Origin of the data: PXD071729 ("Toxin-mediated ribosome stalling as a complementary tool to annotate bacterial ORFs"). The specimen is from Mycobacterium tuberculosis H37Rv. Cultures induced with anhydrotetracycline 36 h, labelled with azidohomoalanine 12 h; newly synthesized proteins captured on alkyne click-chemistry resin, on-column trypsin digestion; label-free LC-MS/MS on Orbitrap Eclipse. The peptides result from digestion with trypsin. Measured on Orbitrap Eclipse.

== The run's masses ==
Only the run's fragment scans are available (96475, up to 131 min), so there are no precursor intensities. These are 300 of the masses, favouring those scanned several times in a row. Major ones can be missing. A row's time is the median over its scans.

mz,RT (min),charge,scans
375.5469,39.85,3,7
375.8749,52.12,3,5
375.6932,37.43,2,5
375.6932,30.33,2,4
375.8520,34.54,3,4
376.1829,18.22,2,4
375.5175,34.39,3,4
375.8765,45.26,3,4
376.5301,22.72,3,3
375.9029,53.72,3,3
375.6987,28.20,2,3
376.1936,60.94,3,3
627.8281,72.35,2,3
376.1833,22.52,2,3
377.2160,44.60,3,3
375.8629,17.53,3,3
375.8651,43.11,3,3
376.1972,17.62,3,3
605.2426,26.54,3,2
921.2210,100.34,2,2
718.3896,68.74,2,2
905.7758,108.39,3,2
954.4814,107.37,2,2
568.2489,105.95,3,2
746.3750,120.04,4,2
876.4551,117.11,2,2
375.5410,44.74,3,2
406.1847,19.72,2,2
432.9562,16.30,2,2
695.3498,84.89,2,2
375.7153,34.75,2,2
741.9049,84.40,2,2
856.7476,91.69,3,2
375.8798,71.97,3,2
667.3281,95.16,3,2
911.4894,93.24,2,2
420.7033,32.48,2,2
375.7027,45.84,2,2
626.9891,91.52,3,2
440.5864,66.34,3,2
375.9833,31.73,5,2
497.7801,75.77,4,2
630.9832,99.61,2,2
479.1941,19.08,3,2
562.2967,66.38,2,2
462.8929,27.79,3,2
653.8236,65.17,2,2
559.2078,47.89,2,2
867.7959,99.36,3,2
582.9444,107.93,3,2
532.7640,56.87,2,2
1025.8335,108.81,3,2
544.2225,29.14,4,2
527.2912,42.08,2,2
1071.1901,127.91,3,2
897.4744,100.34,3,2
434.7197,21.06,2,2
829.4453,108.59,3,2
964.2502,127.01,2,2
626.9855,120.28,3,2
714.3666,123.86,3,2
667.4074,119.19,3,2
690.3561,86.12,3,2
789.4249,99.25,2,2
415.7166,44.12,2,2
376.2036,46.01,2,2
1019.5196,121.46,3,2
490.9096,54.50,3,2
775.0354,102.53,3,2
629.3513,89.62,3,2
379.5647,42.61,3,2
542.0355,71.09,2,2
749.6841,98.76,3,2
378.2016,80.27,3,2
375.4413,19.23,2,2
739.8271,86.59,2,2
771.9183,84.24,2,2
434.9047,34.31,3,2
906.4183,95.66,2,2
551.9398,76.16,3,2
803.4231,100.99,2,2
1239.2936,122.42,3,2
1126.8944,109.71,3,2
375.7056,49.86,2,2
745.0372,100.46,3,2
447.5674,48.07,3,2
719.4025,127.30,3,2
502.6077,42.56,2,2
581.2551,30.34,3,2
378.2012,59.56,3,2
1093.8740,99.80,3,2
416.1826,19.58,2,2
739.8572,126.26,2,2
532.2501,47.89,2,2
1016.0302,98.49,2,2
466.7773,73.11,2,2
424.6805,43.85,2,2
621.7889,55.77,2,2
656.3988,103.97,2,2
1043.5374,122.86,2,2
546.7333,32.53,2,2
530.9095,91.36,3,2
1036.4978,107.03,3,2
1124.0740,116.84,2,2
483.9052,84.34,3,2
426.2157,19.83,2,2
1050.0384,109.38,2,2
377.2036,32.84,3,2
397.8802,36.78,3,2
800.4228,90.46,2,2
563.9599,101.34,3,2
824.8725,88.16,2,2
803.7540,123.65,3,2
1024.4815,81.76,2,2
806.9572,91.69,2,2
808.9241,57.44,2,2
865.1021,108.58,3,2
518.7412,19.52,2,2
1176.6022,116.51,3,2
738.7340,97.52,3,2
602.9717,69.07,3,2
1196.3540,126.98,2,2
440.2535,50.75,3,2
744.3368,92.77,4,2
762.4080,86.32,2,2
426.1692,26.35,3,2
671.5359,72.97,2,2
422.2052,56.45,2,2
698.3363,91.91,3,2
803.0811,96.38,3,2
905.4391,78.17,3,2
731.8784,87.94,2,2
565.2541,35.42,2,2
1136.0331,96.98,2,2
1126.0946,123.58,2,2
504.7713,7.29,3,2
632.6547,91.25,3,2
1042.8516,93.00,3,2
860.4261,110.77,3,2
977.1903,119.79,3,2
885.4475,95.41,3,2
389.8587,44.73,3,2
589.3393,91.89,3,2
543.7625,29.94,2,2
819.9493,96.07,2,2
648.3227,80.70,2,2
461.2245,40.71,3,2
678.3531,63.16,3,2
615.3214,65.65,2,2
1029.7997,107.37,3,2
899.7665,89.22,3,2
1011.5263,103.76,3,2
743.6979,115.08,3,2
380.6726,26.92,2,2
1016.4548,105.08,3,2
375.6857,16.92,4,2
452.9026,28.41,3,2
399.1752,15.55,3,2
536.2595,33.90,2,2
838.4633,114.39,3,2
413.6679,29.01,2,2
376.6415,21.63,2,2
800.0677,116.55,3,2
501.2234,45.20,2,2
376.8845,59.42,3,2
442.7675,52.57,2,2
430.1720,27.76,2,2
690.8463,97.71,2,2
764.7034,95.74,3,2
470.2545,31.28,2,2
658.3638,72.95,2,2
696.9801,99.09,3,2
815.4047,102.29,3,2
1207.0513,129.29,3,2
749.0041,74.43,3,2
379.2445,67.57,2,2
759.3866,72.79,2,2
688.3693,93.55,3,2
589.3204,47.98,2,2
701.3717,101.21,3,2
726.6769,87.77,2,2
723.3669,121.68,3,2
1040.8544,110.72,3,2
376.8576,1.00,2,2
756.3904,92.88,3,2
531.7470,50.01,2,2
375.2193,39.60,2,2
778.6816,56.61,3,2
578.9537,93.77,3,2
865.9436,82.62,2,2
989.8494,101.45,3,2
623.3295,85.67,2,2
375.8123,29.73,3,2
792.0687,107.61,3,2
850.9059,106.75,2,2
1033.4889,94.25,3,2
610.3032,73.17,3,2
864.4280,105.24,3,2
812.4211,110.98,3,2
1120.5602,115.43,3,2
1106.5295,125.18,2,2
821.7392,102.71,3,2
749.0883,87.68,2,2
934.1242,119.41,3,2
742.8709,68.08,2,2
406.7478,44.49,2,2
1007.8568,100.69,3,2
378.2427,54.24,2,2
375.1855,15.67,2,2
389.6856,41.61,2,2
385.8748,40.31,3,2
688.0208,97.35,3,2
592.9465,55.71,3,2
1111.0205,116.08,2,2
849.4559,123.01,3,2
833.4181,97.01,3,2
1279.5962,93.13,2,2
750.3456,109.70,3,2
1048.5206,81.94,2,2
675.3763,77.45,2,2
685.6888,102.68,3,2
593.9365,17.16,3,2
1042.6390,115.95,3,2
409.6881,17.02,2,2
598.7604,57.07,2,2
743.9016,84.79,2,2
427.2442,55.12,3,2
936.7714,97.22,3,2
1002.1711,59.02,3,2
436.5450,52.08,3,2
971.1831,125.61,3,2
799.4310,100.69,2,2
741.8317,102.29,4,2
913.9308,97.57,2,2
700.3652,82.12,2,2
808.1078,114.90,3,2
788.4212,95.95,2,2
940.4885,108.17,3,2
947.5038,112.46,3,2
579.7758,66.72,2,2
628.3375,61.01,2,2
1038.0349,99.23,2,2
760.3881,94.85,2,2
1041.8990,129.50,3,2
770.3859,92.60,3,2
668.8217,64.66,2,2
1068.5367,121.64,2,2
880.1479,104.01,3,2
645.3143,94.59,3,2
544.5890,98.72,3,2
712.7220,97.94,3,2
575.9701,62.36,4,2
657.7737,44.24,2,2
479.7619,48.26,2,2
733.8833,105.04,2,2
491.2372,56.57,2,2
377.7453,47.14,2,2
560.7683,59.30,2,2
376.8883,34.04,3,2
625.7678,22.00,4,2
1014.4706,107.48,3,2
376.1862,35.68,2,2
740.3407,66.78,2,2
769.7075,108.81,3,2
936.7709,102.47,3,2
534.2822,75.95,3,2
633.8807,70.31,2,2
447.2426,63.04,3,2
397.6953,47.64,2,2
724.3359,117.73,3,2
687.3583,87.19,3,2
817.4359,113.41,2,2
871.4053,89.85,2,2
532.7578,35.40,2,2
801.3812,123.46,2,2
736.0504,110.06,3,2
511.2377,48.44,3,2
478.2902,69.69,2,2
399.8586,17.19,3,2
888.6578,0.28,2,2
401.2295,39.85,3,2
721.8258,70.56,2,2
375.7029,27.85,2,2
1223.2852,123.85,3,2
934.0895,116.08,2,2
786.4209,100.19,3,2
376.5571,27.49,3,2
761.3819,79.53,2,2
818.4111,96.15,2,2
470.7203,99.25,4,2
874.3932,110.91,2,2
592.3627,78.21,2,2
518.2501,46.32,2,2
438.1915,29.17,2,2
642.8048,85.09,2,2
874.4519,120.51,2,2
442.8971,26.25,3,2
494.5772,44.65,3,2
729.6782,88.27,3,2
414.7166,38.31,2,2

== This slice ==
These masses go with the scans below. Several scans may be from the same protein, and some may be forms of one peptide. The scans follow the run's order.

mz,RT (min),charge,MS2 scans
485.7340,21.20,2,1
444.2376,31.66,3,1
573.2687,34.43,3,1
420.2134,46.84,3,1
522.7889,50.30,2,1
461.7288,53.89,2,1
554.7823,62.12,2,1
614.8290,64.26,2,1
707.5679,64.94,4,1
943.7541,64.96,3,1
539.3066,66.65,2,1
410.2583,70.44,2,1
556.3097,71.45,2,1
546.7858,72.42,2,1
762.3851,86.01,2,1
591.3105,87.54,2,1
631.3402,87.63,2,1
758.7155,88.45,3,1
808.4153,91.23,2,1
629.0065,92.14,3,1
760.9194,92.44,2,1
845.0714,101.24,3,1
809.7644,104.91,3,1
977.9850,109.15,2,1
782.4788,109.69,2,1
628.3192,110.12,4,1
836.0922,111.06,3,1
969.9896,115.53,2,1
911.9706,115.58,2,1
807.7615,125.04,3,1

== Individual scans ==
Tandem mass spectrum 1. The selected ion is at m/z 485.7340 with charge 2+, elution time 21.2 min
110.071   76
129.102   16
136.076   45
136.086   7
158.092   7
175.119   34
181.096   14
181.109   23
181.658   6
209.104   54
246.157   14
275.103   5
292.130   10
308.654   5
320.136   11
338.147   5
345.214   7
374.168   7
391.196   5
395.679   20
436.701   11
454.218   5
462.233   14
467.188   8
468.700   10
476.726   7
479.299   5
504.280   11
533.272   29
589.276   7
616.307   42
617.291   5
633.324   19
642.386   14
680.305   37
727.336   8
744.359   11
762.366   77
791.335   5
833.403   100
Annotation:
110.071	immonium H
158.092	y1-NH3
175.119	y1
181.109	a2
209.104	b2
308.654	y5-NH3^2
320.136	b3-H2O
338.147	b3
374.168	y3-NH3
391.196	y3
467.188	b4
476.726	precursor-H2O^2
504.280	y4
633.324	y5
744.359	y6-H2O
762.366	y6
833.403	y7
Sequence: HAEEITDR
Match probability: 99%
Protein: Bacterioferritin BfrA (bfr, P9WPQ9)

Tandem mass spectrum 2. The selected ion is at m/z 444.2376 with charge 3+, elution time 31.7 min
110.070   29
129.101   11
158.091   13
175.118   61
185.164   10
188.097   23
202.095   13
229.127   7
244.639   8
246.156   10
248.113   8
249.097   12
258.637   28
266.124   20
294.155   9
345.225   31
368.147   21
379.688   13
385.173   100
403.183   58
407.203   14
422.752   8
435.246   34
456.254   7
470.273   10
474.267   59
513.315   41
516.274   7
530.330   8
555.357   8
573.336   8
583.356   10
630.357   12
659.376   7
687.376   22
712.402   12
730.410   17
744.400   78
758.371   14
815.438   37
Annotation:
110.070	immonium H
158.091	y1-NH3
175.118	y1
202.095	b3^2
229.127	y2-NH3
246.156	y2
248.113	b2-H2O
249.097	b2-NH3
258.637	b4^2
266.124	b2
294.155	b5^2
345.225	y3
379.688	b8^2
385.173	b3-H2O
403.183	b3
456.254	y4-H2O
474.267	y4
516.274	b4
573.336	y5
630.357	y6
687.376	y7
744.400	y8
758.371	b8
815.438	y9
Sequence: HQHLAGGGVEVAR
Match probability: 99%
Protein: GCN5-related N-acetyltransferase (Rv0133, P96810)
Another precursor seems to contribute: RAELIER (2+), giving b4 470.273, y4 530.330, b5 583.356, y5 659.376, b6 712.402, y6 730.410

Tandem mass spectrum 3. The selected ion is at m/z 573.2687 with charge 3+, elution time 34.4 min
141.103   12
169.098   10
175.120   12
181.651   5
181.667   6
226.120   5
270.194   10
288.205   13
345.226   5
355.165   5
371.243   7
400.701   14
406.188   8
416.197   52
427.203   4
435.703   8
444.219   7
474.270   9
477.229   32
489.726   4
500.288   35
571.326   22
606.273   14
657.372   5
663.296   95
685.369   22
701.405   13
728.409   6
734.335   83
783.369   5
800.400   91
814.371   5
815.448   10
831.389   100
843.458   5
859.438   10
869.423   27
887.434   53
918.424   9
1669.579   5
Annotation:
141.103	int. PA-CO
169.098	int. PA
175.120	y1
226.120	int. PAG
270.194	b2
355.165	int. PAGE
371.243	b3
400.701	b7^2
406.188	y3
416.197	y8^2
435.703	b8-NH3^2
444.219	b8^2
477.229	y4
500.288	b4
571.326	b5
606.273	y5
657.372	a6
663.296	y6
685.369	b6
734.335	y7
783.369	b7-NH3
800.400	b7
814.371	y8-NH3
831.389	y8
859.438	a8
869.423	b8-H2O
887.434	b8
918.424	y9
Sequence: RLTEANDSPAGEAC[+57.0215]AR
Match probability: 99%
Protein: ESX-1 secretion system protein EccA1 (eccA1, P9WPH9)

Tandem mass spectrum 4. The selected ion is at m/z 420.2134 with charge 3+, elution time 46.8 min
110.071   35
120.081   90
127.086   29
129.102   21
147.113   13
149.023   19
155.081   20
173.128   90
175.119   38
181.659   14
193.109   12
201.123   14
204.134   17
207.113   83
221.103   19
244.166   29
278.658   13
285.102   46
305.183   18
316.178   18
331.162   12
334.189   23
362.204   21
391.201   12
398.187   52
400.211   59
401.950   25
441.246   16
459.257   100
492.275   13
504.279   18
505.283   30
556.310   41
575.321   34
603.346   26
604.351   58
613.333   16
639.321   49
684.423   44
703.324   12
Annotation:
110.071	immonium H
120.081	immonium F
129.102	y1-H2O
147.113	y1
204.134	y2
221.103	b2-CH4SO
278.658	y6^2
285.102	b2
305.183	y3
334.189	b3-CH4SO
362.204	y4
398.187	b3
441.246	y5-H2O
459.257	y5
556.310	y6
613.333	y7
639.321	b6-CH4SO
703.324	b6
Sequence: HM[+15.9949]IFTGPPGTGK
Match probability: 99%
Protein: ESX-1 secretion system protein EccA1 (eccA1, P9WPH9)

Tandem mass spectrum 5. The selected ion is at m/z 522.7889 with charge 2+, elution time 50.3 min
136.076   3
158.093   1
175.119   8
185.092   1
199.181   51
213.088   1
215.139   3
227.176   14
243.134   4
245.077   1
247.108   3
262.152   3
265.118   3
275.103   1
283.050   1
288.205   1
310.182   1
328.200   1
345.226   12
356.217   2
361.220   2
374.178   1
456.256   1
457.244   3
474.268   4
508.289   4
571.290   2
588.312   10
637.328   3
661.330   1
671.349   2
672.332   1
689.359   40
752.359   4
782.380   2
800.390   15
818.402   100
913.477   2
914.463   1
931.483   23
Annotation:
158.093	y1-NH3
175.119	y1
199.181	a2
215.139	int. LE-CO
227.176	b2
243.134	int. LE
288.205	y2
328.200	y3-NH3
345.226	y3
356.217	b3
456.256	y4-H2O
457.244	y4-NH3
474.268	y4
571.290	y5-NH3
588.312	y5
671.349	y6-H2O
672.332	y6-NH3
689.359	y6
800.390	y7-H2O
818.402	y7
913.477	y8-H2O
914.463	y8-NH3
931.483	y8
Sequence: LLETNEGLR
Match probability: 99%
Protein: ESX-1 secretion system protein EccA1 (eccA1, P9WPH9)
Another precursor seems to contribute: EYDEFVSR (2+), giving y2 262.152, y3 361.220, y4 508.289, y5 637.328, y6 752.359

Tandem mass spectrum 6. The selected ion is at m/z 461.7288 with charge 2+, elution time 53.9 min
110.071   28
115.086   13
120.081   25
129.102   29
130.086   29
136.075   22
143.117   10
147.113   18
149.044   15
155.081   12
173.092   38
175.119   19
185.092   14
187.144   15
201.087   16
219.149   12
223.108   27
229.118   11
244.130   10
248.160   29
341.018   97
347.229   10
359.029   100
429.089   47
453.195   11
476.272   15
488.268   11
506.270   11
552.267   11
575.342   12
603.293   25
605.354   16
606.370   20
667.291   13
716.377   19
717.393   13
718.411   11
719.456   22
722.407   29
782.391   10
Annotation:
115.086	a2
175.119	y1
453.195	y3
488.268	y4-CH4SO
552.267	y4
603.293	y5-CH4SO
667.291	y5
716.377	y6-CH4SO
Sequence: AALDVMM[+15.9949]R
Match probability: 45%
Could also be: AALDVM[+15.9949]MR, 45%
Protein: GCN5-related N-acetyltransferase (Rv0133, P96810)

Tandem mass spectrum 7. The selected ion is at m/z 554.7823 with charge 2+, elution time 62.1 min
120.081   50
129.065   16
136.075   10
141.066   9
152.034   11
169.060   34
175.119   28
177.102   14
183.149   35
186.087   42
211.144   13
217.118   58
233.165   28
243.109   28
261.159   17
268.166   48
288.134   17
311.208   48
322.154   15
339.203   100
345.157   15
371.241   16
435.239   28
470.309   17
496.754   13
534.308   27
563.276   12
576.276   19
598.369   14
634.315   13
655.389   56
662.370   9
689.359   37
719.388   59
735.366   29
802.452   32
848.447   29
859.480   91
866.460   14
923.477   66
Annotation:
120.081	immonium F
169.060	b2-NH3
175.119	y1
186.087	b2
243.109	b3
322.154	y2
371.241	y3-CH4SO
435.239	y3
470.309	y4-CH4SO
534.308	y4
598.369	y5-CH4SO
655.389	y6-CH4SO
662.370	y5
719.388	y6
802.452	y7-CH4SO
859.480	y8-CH4SO
866.460	y7
923.477	y8
Sequence: GQGFGQVLM[+15.9949]R
Match probability: 99%
Protein: GCN5-related N-acetyltransferase (Rv0133, P96810)
Another precursor seems to contribute: IFLTASAETR (2+), giving b2 261.159, y5 563.276, y6 634.315, y7 735.366, y8 848.447

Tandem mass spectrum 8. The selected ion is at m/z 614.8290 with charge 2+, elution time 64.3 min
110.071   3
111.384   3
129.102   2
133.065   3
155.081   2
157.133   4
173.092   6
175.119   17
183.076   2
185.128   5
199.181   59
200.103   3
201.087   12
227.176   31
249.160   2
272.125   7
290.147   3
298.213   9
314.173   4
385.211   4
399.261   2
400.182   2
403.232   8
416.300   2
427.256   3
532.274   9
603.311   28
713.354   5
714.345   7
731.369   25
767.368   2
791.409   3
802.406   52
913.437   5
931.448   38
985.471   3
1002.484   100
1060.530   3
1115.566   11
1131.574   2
Annotation:
157.133	int. LA-CO
173.092	int. AE-CO
175.119	y1
183.076	int. AE-H2O
185.128	int. LA
199.181	a2
200.103	int. AQ
201.087	int. AE
227.176	b2
272.125	int. AEA
290.147	y2
298.213	b3
314.173	int. LAE
385.211	int. LAEA
399.261	a4
400.182	int. AEAQ
403.232	y3
427.256	b4
532.274	y4
603.311	y5
713.354	y6-H2O
714.345	y6-NH3
731.369	y6
802.406	y7
913.437	y8-H2O
931.448	y8
1002.484	y9
1115.566	y10
Sequence: LLAEAQAELDR
Match probability: 99%
Protein: ESX-1 secretion system protein EccA1 (eccA1, P9WPH9)

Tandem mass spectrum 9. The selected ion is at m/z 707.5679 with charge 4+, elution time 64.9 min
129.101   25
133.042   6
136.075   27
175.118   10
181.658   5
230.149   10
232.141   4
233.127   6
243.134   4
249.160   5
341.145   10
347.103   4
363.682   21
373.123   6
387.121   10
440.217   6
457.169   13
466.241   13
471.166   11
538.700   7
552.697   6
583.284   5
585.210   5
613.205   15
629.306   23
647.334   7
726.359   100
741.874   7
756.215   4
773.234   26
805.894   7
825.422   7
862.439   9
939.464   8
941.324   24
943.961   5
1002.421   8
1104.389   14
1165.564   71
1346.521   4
Annotation:
133.042	a1
136.075	immonium Y
175.118	y1
230.149	int. TK
243.134	int. LE
341.145	int. PEN
347.103	b3
363.682	y5^2
387.121	b6^2
440.217	int. PENV
466.241	y3
471.166	b8^2
552.697	b9^2
583.284	y9^2
585.210	a5
613.205	b5
629.306	y4
647.334	y10^2
726.359	y5
773.234	b6
805.894	y13^2
825.422	y6
862.439	y14^2
939.464	y7
941.324	b8
943.961	y15^2
1104.389	b9
1165.564	y9
1346.521	b11
Sequence: C[+57.0215]DAEHC[+57.0215]PAYLESTKPENVPYYQR
Match probability: 99%
Protein: GCN5-related N-acetyltransferase (Rv0133, P96810)

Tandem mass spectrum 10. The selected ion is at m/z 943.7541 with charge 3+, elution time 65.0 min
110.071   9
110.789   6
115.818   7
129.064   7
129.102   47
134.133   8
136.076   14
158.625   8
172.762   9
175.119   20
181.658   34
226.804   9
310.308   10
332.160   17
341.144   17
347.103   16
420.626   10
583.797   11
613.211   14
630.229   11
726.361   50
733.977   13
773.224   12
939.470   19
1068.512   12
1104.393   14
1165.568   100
Annotation:
110.071	immonium H
136.076	immonium Y
175.119	y1
332.160	int. PAY
341.144	int. PEN
347.103	b3
613.211	b5
726.361	y5
939.470	y7
1068.512	y8
1104.393	b9
1165.568	y9
Sequence: C[+57.0215]DAEHC[+57.0215]PAYLESTKPENVPYYQR selected as M+2
Match probability: 90%
Protein: GCN5-related N-acetyltransferase (Rv0133, P96810)

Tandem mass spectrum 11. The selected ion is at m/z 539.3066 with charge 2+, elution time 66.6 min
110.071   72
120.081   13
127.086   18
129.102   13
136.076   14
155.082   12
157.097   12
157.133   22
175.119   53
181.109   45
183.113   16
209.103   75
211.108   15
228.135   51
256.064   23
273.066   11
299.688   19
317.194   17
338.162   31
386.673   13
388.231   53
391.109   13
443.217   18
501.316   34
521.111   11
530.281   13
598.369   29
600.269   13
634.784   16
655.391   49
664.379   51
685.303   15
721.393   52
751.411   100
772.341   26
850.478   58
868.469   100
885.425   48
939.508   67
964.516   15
Annotation:
136.076	immonium Y
175.119	y1
211.108	b2-NH3
228.135	b2
664.379	y6
751.411	y7
850.478	y8
964.516	y9
Sequence: LNVSGGVLYR
Match probability: 99%
Protein: Uncharacterized protein (Rv3748, O69715)
Another precursor seems to contribute: YEHRADLPC[+57.0215]GSTIGPLAAAR (4+), giving y3 317.194, y4 388.231, y5 501.316, y6 598.369, y7 655.391, b6 772.341, b7 885.425

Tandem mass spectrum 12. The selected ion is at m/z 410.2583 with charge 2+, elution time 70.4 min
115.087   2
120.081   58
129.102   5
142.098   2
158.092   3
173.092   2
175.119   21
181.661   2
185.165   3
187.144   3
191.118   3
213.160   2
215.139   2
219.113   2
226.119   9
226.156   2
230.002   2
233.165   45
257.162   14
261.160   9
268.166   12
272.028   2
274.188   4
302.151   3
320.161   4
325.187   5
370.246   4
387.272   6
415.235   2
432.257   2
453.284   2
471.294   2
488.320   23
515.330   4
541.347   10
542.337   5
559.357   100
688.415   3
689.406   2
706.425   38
Annotation:
120.081	immonium F
158.092	y1-NH3
173.092	int. AT
175.119	y1
185.165	int. IV-CO
187.144	int. TI-CO
191.118	int. FA-CO
213.160	int. IV
215.139	int. TI
219.113	int. FA
233.165	a2
257.162	y2-NH3
261.160	b2
274.188	y2
302.151	int. FAT-H2O
320.161	int. FAT
370.246	y3-NH3
387.272	y3
415.235	b4-H2O
471.294	y4-NH3
488.320	y4
541.347	y5-H2O
559.357	y5
688.415	y6-H2O
689.406	y6-NH3
706.425	y6
Sequence: LFATIVR
Match probability: 99%
Protein: GCN5-related N-acetyltransferase (Rv0133, P96810)

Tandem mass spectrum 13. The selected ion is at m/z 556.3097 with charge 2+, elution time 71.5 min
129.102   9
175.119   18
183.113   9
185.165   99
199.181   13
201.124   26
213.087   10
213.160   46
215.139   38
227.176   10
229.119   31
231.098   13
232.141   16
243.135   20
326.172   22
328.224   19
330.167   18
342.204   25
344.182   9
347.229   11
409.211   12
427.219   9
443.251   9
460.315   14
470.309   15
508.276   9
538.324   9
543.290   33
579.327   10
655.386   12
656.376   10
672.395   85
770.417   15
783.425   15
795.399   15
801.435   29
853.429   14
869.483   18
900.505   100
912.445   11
Annotation:
175.119	y1
215.139	a2
232.141	y2
243.135	b2
342.204	b3
543.290	y5
656.376	y6
770.417	y7
869.483	y8
Sequence: IEVNLPVDGR
Match probability: 99%
Protein: Uncharacterized protein (Rv3748, O69715)
Another precursor seems to contribute: VIVEPDLTVK (2+), giving b2 213.160, y3 347.229, y4 460.315, b5 538.324, y6 672.395, y7 801.435, y8 900.505

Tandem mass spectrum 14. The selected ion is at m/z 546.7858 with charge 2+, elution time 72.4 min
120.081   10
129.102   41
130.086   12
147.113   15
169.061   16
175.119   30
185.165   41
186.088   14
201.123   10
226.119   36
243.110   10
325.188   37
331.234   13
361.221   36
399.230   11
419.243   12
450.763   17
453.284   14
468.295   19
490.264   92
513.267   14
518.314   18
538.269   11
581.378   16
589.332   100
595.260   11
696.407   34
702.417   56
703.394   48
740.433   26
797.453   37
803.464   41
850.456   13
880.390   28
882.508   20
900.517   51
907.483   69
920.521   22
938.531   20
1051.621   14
Against scan 7, the neutral mass is about 15.99 Da lighter. Shared peaks include that scan's b2, b3 and y1. Shifted by that mass: scan 7's y3 to 419.243, y4 to 518.314, y6 to 703.394, y7 to 850.456, y8 to 907.483.
Annotation:
120.081	immonium F
169.061	b2-NH3
175.119	y1
186.088	b2
243.110	b3
419.243	y3
518.314	y4
538.269	precursor-NH3^2
703.394	y6
850.456	y7
907.483	y8
Sequence: GQGFGQVLMR
Match probability: 99%
Protein: GCN5-related N-acetyltransferase (Rv0133, P96810)
Another precursor seems to contribute: KVPQVSTPTLVEVSR (3+), giving y3 361.221, b4 453.284, y4 490.264, y5 589.332, y6 702.417, b7 740.433, y7 803.464, y8 900.517, b9 938.531, b10 1051.621

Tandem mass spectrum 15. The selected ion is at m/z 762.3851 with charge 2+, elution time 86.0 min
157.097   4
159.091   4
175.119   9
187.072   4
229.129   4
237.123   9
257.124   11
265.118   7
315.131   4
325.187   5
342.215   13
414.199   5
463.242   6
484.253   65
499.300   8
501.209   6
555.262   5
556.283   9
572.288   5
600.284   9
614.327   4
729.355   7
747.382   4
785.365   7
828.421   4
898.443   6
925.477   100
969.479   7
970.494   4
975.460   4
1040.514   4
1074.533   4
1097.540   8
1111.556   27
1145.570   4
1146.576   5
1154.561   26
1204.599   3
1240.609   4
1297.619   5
Annotation:
159.091	immonium W
175.119	y1
229.129	a4
257.124	b4
484.253	b7
785.365	y6
898.443	y7
969.479	y8
1040.514	b12
1097.540	y10
1154.561	y11
Sequence: GAAGIGGAALWDPPDR
Match probability: 99%
Protein: GCN5-related N-acetyltransferase (Rv0133, P96810)
Another precursor seems to contribute: VGAGEWPVDDNPLR (2+), giving b2 157.097, b5 414.199, y4 499.300, y5 614.327, y6 729.355, y7 828.421, y8 925.477, y9 1111.556, y11 1297.619

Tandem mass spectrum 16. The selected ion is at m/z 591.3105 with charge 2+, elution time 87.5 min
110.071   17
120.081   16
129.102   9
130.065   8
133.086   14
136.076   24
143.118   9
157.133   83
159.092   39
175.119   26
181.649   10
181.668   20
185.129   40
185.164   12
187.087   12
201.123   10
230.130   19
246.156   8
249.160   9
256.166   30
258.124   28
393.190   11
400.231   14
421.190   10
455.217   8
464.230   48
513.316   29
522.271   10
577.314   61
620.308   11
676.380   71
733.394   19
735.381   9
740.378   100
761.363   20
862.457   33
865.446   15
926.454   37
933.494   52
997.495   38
Annotation:
136.076	immonium Y
157.133	a2
159.092	immonium W
175.119	y1
185.129	b2
230.130	int. AW-CO
246.156	y2
256.166	b3
258.124	int. AW
393.190	y3
400.231	y4-CH4SO
421.190	int. AWY
455.217	y7-NH3^2
464.230	y4
513.316	y5-CH4SO
577.314	y5
676.380	y6-CH4SO
740.378	y6
862.457	y7-CH4SO
926.454	y7
933.494	y8-CH4SO
997.495	y8
Sequence: AIAWYLAM[+15.9949]AR
Match probability: 99%
Protein: ESX-1 secretion system protein EccA1 (eccA1, P9WPH9)

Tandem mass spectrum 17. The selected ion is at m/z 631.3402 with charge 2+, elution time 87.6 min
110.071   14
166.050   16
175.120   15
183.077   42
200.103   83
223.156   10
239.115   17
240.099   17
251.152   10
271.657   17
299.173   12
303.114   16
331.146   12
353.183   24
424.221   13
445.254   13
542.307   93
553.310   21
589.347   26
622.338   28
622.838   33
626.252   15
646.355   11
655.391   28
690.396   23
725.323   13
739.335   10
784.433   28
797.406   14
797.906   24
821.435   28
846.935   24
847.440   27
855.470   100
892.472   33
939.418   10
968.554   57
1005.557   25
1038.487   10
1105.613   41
Annotation:
175.120	y1
239.115	b2-H2O
240.099	b2-NH3
353.183	b3-NH3
424.221	b4-NH3
589.347	y5
622.338	precursor-H2O^2
622.838	precursor-H2O^2+i
690.396	y6
821.435	y7
892.472	y8
1005.557	y9
Sequence: QQLAMTPGFLR
Match probability: 99%
Protein: GCN5-related N-acetyltransferase (Rv0133, P96810)

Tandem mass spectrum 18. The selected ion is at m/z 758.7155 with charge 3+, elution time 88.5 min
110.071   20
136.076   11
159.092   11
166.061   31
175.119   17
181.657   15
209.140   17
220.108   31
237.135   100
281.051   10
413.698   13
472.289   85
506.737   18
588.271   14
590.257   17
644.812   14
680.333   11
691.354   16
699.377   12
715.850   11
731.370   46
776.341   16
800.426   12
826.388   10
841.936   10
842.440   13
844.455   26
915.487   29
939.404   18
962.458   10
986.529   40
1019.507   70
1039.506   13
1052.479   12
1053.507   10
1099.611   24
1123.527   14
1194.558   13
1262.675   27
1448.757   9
Annotation:
110.071	immonium H
136.076	immonium Y
159.092	immonium W
175.119	y1
209.140	a2
237.135	b2
413.698	b7^2
472.289	y4
506.737	b8^2
588.271	b9^2
590.257	int. PEEPH
644.812	b10^2
680.333	b11^2
715.850	b12^2
731.370	y7
776.341	int. PEEPHW
826.388	b7
841.936	y15^2
842.440	y15^2+i
844.455	y8
915.487	y9
962.458	y17-NH3^2
986.529	y10
1019.507	y18^2
1099.611	y11
1262.675	y12
1448.757	y13
Sequence: VHPEEPHWYLAAIGSDPTVR
Match probability: 99%
Protein: GCN5-related N-acetyltransferase (Rv0133, P96810)

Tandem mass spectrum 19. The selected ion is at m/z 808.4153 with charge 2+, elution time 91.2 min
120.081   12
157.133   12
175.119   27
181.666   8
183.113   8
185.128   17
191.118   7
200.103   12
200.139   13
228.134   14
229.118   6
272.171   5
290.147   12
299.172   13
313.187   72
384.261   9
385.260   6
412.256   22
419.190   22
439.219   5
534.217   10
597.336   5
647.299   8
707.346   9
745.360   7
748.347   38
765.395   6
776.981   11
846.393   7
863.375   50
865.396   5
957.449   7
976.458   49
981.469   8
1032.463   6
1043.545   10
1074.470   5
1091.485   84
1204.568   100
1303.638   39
Annotation:
157.133	a2
175.119	y1
185.128	b2
200.103	int. AQ
200.139	int. QV-CO
228.134	int. QV
229.118	int. LD
290.147	y2
299.172	int. AQV
313.187	b3
384.261	a4
412.256	b4
419.190	y3
534.217	y4
647.299	y5
707.346	y12-H2O^2
748.347	y6
863.375	y7
976.458	y8
1091.485	y9
1204.568	y10
1303.638	y11
Sequence: LAQVLDIDTLDEDR
Match probability: 99%
Protein: ESX-1 secretion system protein EccA1 (eccA1, P9WPH9)

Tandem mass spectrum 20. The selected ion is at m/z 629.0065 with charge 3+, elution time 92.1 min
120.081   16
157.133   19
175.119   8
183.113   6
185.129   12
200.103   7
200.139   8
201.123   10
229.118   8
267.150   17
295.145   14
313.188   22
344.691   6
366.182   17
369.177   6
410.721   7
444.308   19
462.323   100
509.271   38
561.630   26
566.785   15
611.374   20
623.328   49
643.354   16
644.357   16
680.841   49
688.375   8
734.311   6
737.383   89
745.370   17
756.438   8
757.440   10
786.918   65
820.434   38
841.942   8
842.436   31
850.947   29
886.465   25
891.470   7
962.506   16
Against scan 19, the neutral mass is about 269.18 Da heavier. The peaks in common include scan 19's b2, b3 and y1. Moved by the same mass: scan 19's y3 to 688.375 (y5 here).
Annotation:
157.133	a2
175.119	y1
185.129	b2
200.103	int. AQ
201.123	int. LD-CO
229.118	int. LD
313.188	b3
344.691	y5^2
444.308	y3
509.271	y8^2
566.785	y9^2
623.328	y10^2
680.841	y11^2
688.375	y5
737.383	y12^2
786.918	y13^2
841.942	y14-H2O^2
842.436	y14-NH3^2
850.947	y14^2
886.465	y15^2
Sequence: LAQVLDIDTLDEDRLR
Match probability: 99%
Protein: ESX-1 secretion system protein EccA1 (eccA1, P9WPH9)

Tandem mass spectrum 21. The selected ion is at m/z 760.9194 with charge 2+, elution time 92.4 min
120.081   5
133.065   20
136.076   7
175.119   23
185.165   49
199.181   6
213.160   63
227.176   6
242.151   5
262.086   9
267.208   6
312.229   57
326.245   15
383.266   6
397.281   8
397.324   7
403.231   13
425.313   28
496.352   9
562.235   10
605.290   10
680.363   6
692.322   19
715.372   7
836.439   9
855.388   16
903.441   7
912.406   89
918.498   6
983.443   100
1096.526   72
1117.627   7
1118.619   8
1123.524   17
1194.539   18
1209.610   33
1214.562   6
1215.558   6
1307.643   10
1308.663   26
Annotation:
136.076	immonium Y
175.119	y1
185.165	a2
199.181	int. II-CO
213.160	b2
227.176	int. II
242.151	int. IAG
312.229	b3
326.245	int. VII
397.281	int. VIIA
403.231	y3
425.313	b4
605.290	y5
692.322	y6
855.388	y7
912.406	y8
983.443	y9
1096.526	y10
1118.619	b11
1209.610	y11
Sequence: LVVIIAGYSSDIDR
Match probability: 99%
Protein: ESX-1 secretion system protein EccA1 (eccA1, P9WPH9)

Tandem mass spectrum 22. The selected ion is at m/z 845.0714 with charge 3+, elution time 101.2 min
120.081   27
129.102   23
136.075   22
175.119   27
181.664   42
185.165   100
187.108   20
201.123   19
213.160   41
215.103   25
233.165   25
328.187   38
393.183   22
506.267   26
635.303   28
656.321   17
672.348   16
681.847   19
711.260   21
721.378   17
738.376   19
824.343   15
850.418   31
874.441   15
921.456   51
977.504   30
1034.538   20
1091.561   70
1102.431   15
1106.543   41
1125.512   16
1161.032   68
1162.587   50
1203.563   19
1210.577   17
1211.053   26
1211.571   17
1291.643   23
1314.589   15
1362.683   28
Annotation:
129.102	y1-H2O
136.075	immonium Y
185.165	a2
213.160	b2
393.183	y3
506.267	y4
635.303	y5
874.441	y14^2
977.504	y8
1106.543	y9
1125.512	y18^2
1161.032	y19^2
1210.577	y20^2
1314.589	b11
Sequence: IVADEEEHIDYLETQLELMDK
Match probability: 99%
Protein: Bacterioferritin BfrA (bfr, P9WPQ9)

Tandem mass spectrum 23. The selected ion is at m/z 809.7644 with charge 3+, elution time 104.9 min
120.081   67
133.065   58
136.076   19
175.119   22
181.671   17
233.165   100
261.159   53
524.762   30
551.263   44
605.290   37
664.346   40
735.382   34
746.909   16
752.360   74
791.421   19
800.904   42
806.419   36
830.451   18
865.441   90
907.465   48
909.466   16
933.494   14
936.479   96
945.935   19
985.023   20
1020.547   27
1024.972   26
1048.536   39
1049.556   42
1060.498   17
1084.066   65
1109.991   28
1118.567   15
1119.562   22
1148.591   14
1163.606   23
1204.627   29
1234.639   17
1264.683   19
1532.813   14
Annotation:
120.081	immonium F
175.119	y1
233.165	a2
261.159	b2
605.290	y5
752.360	y6
865.441	y7
936.479	y8
1048.536	y22^2
1049.556	y9
1084.066	y23^2
1118.567	b24-NH3^2
1163.606	y10
1234.639	y11
1264.683	b15
1532.813	y15
Sequence: FLAGAAGVAHGVAAANLALFTEAER
Match probability: 90%
Protein: ESX-1 secretion system protein EccA1 (eccA1, P9WPH9)

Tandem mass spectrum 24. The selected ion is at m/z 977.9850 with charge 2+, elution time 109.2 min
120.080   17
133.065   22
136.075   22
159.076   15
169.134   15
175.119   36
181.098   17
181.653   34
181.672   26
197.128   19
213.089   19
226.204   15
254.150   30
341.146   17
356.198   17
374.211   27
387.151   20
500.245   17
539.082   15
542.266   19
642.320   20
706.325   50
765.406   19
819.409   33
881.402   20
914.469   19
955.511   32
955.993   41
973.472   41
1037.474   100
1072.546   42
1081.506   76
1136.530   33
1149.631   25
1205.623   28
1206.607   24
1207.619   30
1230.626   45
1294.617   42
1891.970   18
Annotation:
120.080	immonium F
175.119	y1
254.150	b3-H2O
642.320	y6-CH4SO
706.325	y6
819.409	b8
973.472	y9-CH4SO
1037.474	y9
1072.546	y10-CH4SO
1136.530	y10
1294.617	y12
Sequence: LASLFESAVSMLPM[+15.9949]SEAR
Match probability: 90%
Protein: ESX-1 secretion system protein EccA1 (eccA1, P9WPH9)

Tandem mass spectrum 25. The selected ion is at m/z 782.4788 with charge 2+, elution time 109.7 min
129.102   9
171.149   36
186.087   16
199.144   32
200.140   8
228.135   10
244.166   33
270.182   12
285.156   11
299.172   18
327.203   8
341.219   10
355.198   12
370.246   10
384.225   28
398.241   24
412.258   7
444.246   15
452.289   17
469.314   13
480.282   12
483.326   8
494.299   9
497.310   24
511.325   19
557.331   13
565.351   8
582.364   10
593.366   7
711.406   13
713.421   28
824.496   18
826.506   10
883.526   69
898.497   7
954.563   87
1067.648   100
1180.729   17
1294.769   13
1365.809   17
Annotation:
129.102	y1-H2O
171.149	a2
186.087	int. AN
199.144	b2
200.140	int. NI-CO
228.135	int. NI
244.166	y2
270.182	b3
285.156	int. VAN
299.172	int. ANI
327.203	int. GLGV
341.219	int. NIL
355.198	y3-H2O
384.225	b4
398.241	int. VANI
412.258	int. ANIL
444.246	y4
469.314	a5
480.282	b5-NH3
497.310	b5
557.331	y5
593.366	b6-NH3
713.421	y7
826.506	y8
883.526	y9
954.563	y10
1067.648	y11
1180.729	y12
1294.769	y13
1365.809	y14
Sequence: VVANILAGLGVIAEPK
Match probability: 99%
Protein: ESX-1 secretion system protein EccA1 (eccA1, P9WPH9)

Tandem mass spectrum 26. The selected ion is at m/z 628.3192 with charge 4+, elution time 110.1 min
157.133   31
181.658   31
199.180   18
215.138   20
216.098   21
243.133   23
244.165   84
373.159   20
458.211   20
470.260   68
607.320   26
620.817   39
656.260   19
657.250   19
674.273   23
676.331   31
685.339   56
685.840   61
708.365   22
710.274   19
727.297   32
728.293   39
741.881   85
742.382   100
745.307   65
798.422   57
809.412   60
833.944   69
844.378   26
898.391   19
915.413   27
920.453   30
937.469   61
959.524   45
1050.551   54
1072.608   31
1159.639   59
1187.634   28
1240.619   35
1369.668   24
Annotation:
215.138	int. LE-CO
216.098	b2
243.133	int. LE
244.165	y2
470.260	y4
607.320	y5
620.817	y10^2
656.260	b7-H2O
657.250	b7-NH3
674.273	b7
676.331	y11-H2O^2
685.339	y11^2
685.840	y11^2+i
708.365	y6
727.297	b8-H2O
741.881	y12^2
742.382	y12^2+i
745.307	b8
798.422	y13^2
809.412	y7
833.944	y14^2
844.378	b9
898.391	b10-NH3
915.413	b10
920.453	y8-NH3
937.469	y8
1050.551	y9
1240.619	y10
1369.668	y11
Sequence: SQGNESAAVALLEW[+3.9949]LQTTHPEPK
Match probability: 90%
Protein: ESX-1 secretion system protein EccA1 (eccA1, P9WPH9)

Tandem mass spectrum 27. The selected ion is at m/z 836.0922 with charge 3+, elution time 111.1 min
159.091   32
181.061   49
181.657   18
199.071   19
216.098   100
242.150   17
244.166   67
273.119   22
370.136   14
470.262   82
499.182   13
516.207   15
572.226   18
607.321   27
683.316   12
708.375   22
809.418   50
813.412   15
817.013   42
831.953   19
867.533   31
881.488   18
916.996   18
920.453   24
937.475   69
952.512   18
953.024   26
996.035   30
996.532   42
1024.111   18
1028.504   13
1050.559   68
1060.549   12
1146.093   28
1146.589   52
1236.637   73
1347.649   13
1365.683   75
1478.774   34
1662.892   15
Against scan 26, the neutral mass is about 3.99 Da lighter. The peaks in common include scan 26's b2, y2, y4, y5, y6, y7, y8 and y9. Moved by the same mass, divided by the ion's charge: scan 26's y10 to 1236.637, y11 to 1365.683, y14^2 to 831.953.
Annotation:
159.091	immonium W
199.071	b2-NH3
216.098	b2
242.150	int. LQ
244.166	y2
273.119	b3
370.136	b4-NH3
470.262	y4
499.182	b5-NH3
516.207	b5
607.321	y5
708.375	y6
809.418	y7
831.953	y14^2
881.488	y15^2
916.996	y16^2
920.453	y8-NH3
937.475	y8
952.512	y17^2
996.035	y18^2
996.532	y18^2+i
1028.504	b11
1050.559	y9
1060.549	y19^2
1146.093	y21^2
1146.589	y21^2+i
1236.637	y10
1365.683	y11
1478.774	y12
1662.892	y14
Sequence: SQGNESAAVALLEWLQTTHPEPK
Match probability: 99%
Protein: ESX-1 secretion system protein EccA1 (eccA1, P9WPH9)

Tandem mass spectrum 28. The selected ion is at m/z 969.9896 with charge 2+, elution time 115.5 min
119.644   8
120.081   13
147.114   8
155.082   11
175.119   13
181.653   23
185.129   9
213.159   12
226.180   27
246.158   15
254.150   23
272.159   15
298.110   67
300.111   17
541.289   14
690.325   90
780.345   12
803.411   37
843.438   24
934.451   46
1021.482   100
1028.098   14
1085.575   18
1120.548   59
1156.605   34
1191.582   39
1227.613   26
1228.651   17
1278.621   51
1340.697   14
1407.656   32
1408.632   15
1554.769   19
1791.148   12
Compared with scan 24, this peptide measures about 15.99 Da lighter. Shared peaks include that scan's y1. Moved by the same mass: scan 24's y6 to 690.325, y9 to 1021.482, y10 to 1120.548, y12 to 1278.621.
Annotation:
120.081	immonium F
175.119	y1
185.129	b2
246.158	y2
254.150	b3-H2O
272.159	b3
690.325	y6
803.411	y7
934.451	y8
1021.482	y9
1120.548	y10
1191.582	y11
1278.621	y12
1407.656	y13
Sequence: LASLFESAVSMLPMSEAR
Match probability: 99%
Protein: ESX-1 secretion system protein EccA1 (eccA1, P9WPH9)

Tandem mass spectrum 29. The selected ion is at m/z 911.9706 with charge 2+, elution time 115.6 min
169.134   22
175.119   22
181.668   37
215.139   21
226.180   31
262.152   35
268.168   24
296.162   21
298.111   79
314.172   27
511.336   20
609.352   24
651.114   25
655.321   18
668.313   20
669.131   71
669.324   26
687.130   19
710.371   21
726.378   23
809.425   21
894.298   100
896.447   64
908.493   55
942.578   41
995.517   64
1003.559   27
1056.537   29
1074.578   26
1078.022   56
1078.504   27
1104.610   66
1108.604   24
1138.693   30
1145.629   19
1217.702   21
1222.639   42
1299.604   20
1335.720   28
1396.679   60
Annotation:
175.119	y1
215.139	a2
296.162	b3-H2O
314.172	b3
710.371	b7
1056.537	y8
1074.578	b11
1396.679	y12
Sequence: EIALPDAGPPLWAMWR
Match probability: 80%
Could also be: NATEALNLVSYVLGDSR selected as M+1, 5%
Protein: GCN5-related N-acetyltransferase (Rv0133, P96810), if the peptide is right

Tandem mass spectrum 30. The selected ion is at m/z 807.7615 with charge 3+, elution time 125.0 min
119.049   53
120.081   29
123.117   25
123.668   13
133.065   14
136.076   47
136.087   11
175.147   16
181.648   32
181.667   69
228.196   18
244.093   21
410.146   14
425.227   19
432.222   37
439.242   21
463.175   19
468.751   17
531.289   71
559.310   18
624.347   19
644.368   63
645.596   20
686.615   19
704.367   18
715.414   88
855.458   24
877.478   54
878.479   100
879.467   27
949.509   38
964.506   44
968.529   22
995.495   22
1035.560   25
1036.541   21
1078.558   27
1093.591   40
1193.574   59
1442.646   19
Annotation:
120.081	immonium F
136.076	immonium Y
244.093	int. DQ
432.222	y3
531.289	y4
624.347	b6-H2O
644.368	y5
715.414	y6
855.458	b9
878.479	y7
949.509	y8
968.529	b10
1078.558	y9
1193.574	y10
Sequence: TIDQALGGVLFIDEAYALVQER
Match probability: 90%
Protein: ESX-1 secretion system protein EccA1 (eccA1, P9WPH9)

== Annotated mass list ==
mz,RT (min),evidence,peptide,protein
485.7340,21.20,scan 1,HAEEITDR,bfr
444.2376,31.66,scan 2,HQHLAGGGVEVAR,GCN5-related N-acetyltransferase (P96810)
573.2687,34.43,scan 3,RLTEANDSPAGEAC[+57.0215]AR,eccA1
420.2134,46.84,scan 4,HM[+15.9949]IFTGPPGTGK,eccA1
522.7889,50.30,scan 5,LLETNEGLR,eccA1
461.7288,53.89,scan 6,AALDVMM[+15.9949]R (site uncertain),GCN5-related N-acetyltransferase (P96810)
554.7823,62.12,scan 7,GQGFGQVLM[+15.9949]R,GCN5-related N-acetyltransferase (P96810)
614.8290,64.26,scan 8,LLAEAQAELDR,eccA1
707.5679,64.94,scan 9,C[+57.0215]DAEHC[+57.0215]PAYLESTKPENVPYYQR,GCN5-related N-acetyltransferase (P96810)
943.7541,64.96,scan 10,C[+57.0215]DAEHC[+57.0215]PAYLESTKPENVPYYQR selected as M+2,GCN5-related N-acetyltransferase (P96810)
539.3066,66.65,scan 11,LNVSGGVLYR,Uncharacterized protein (O69715)
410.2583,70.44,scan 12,LFATIVR,GCN5-related N-acetyltransferase (P96810)
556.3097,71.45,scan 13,IEVNLPVDGR,Uncharacterized protein (O69715)
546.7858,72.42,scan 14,GQGFGQVLMR,GCN5-related N-acetyltransferase (P96810)
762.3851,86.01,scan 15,GAAGIGGAALWDPPDR,GCN5-related N-acetyltransferase (P96810)
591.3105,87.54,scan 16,AIAWYLAM[+15.9949]AR,eccA1
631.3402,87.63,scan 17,QQLAMTPGFLR,GCN5-related N-acetyltransferase (P96810)
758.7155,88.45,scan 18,VHPEEPHWYLAAIGSDPTVR,GCN5-related N-acetyltransferase (P96810)
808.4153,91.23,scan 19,LAQVLDIDTLDEDR,eccA1
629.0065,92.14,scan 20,LAQVLDIDTLDEDRLR,eccA1
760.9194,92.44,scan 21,LVVIIAGYSSDIDR,eccA1
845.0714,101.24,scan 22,IVADEEEHIDYLETQLELMDK,bfr
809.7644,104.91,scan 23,FLAGAAGVAHGVAAANLALFTEAER,eccA1
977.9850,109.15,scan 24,LASLFESAVSMLPM[+15.9949]SEAR,eccA1
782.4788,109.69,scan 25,VVANILAGLGVIAEPK,eccA1
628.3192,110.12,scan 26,SQGNESAAVALLEW[+3.9949]LQTTHPEPK,eccA1
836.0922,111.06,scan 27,SQGNESAAVALLEWLQTTHPEPK,eccA1
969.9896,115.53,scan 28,LASLFESAVSMLPMSEAR,eccA1
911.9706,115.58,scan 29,EIALPDAGPPLWAMWR (uncertain),"GCN5-related N-acetyltransferase (P96810), if the peptide is right"
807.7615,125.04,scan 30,TIDQALGGVLFIDEAYALVQER,eccA1

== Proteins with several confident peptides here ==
- Scans 1 and 22: 2 peptides of Bacterioferritin BfrA (bfr, P9WPQ9). These scans cover residues 54-61 and 123-143 of its 159 residues.
- Scans 2, 6, 7, 9, 10, 12, 14, 15, 17 and 18: 8 peptides of GCN5-related N-acetyltransferase (Rv0133, P96810). These scans cover residues 47-82, 89-99, 110-147 and 153-175 of its 201 residues. Scan 29 may belong here too.
- Scans 3, 4, 5, 8, 16, 19, 20, 21, 23, 24, 25, 26, 27, 28 and 30: 13 peptides of ESX-1 secretion system protein EccA1 (eccA1, P9WPH9). These scans cover residues 5-22, 166-216, 218-240, 282-292, 329-340, 346-361, 385-406, 432-454 and 536-551 of its 573 residues.
- Scans 11 and 13: 2 peptides of Uncharacterized protein (Rv3748, O69715). These scans cover residues 18-27 and 90-99 of its 119 residues.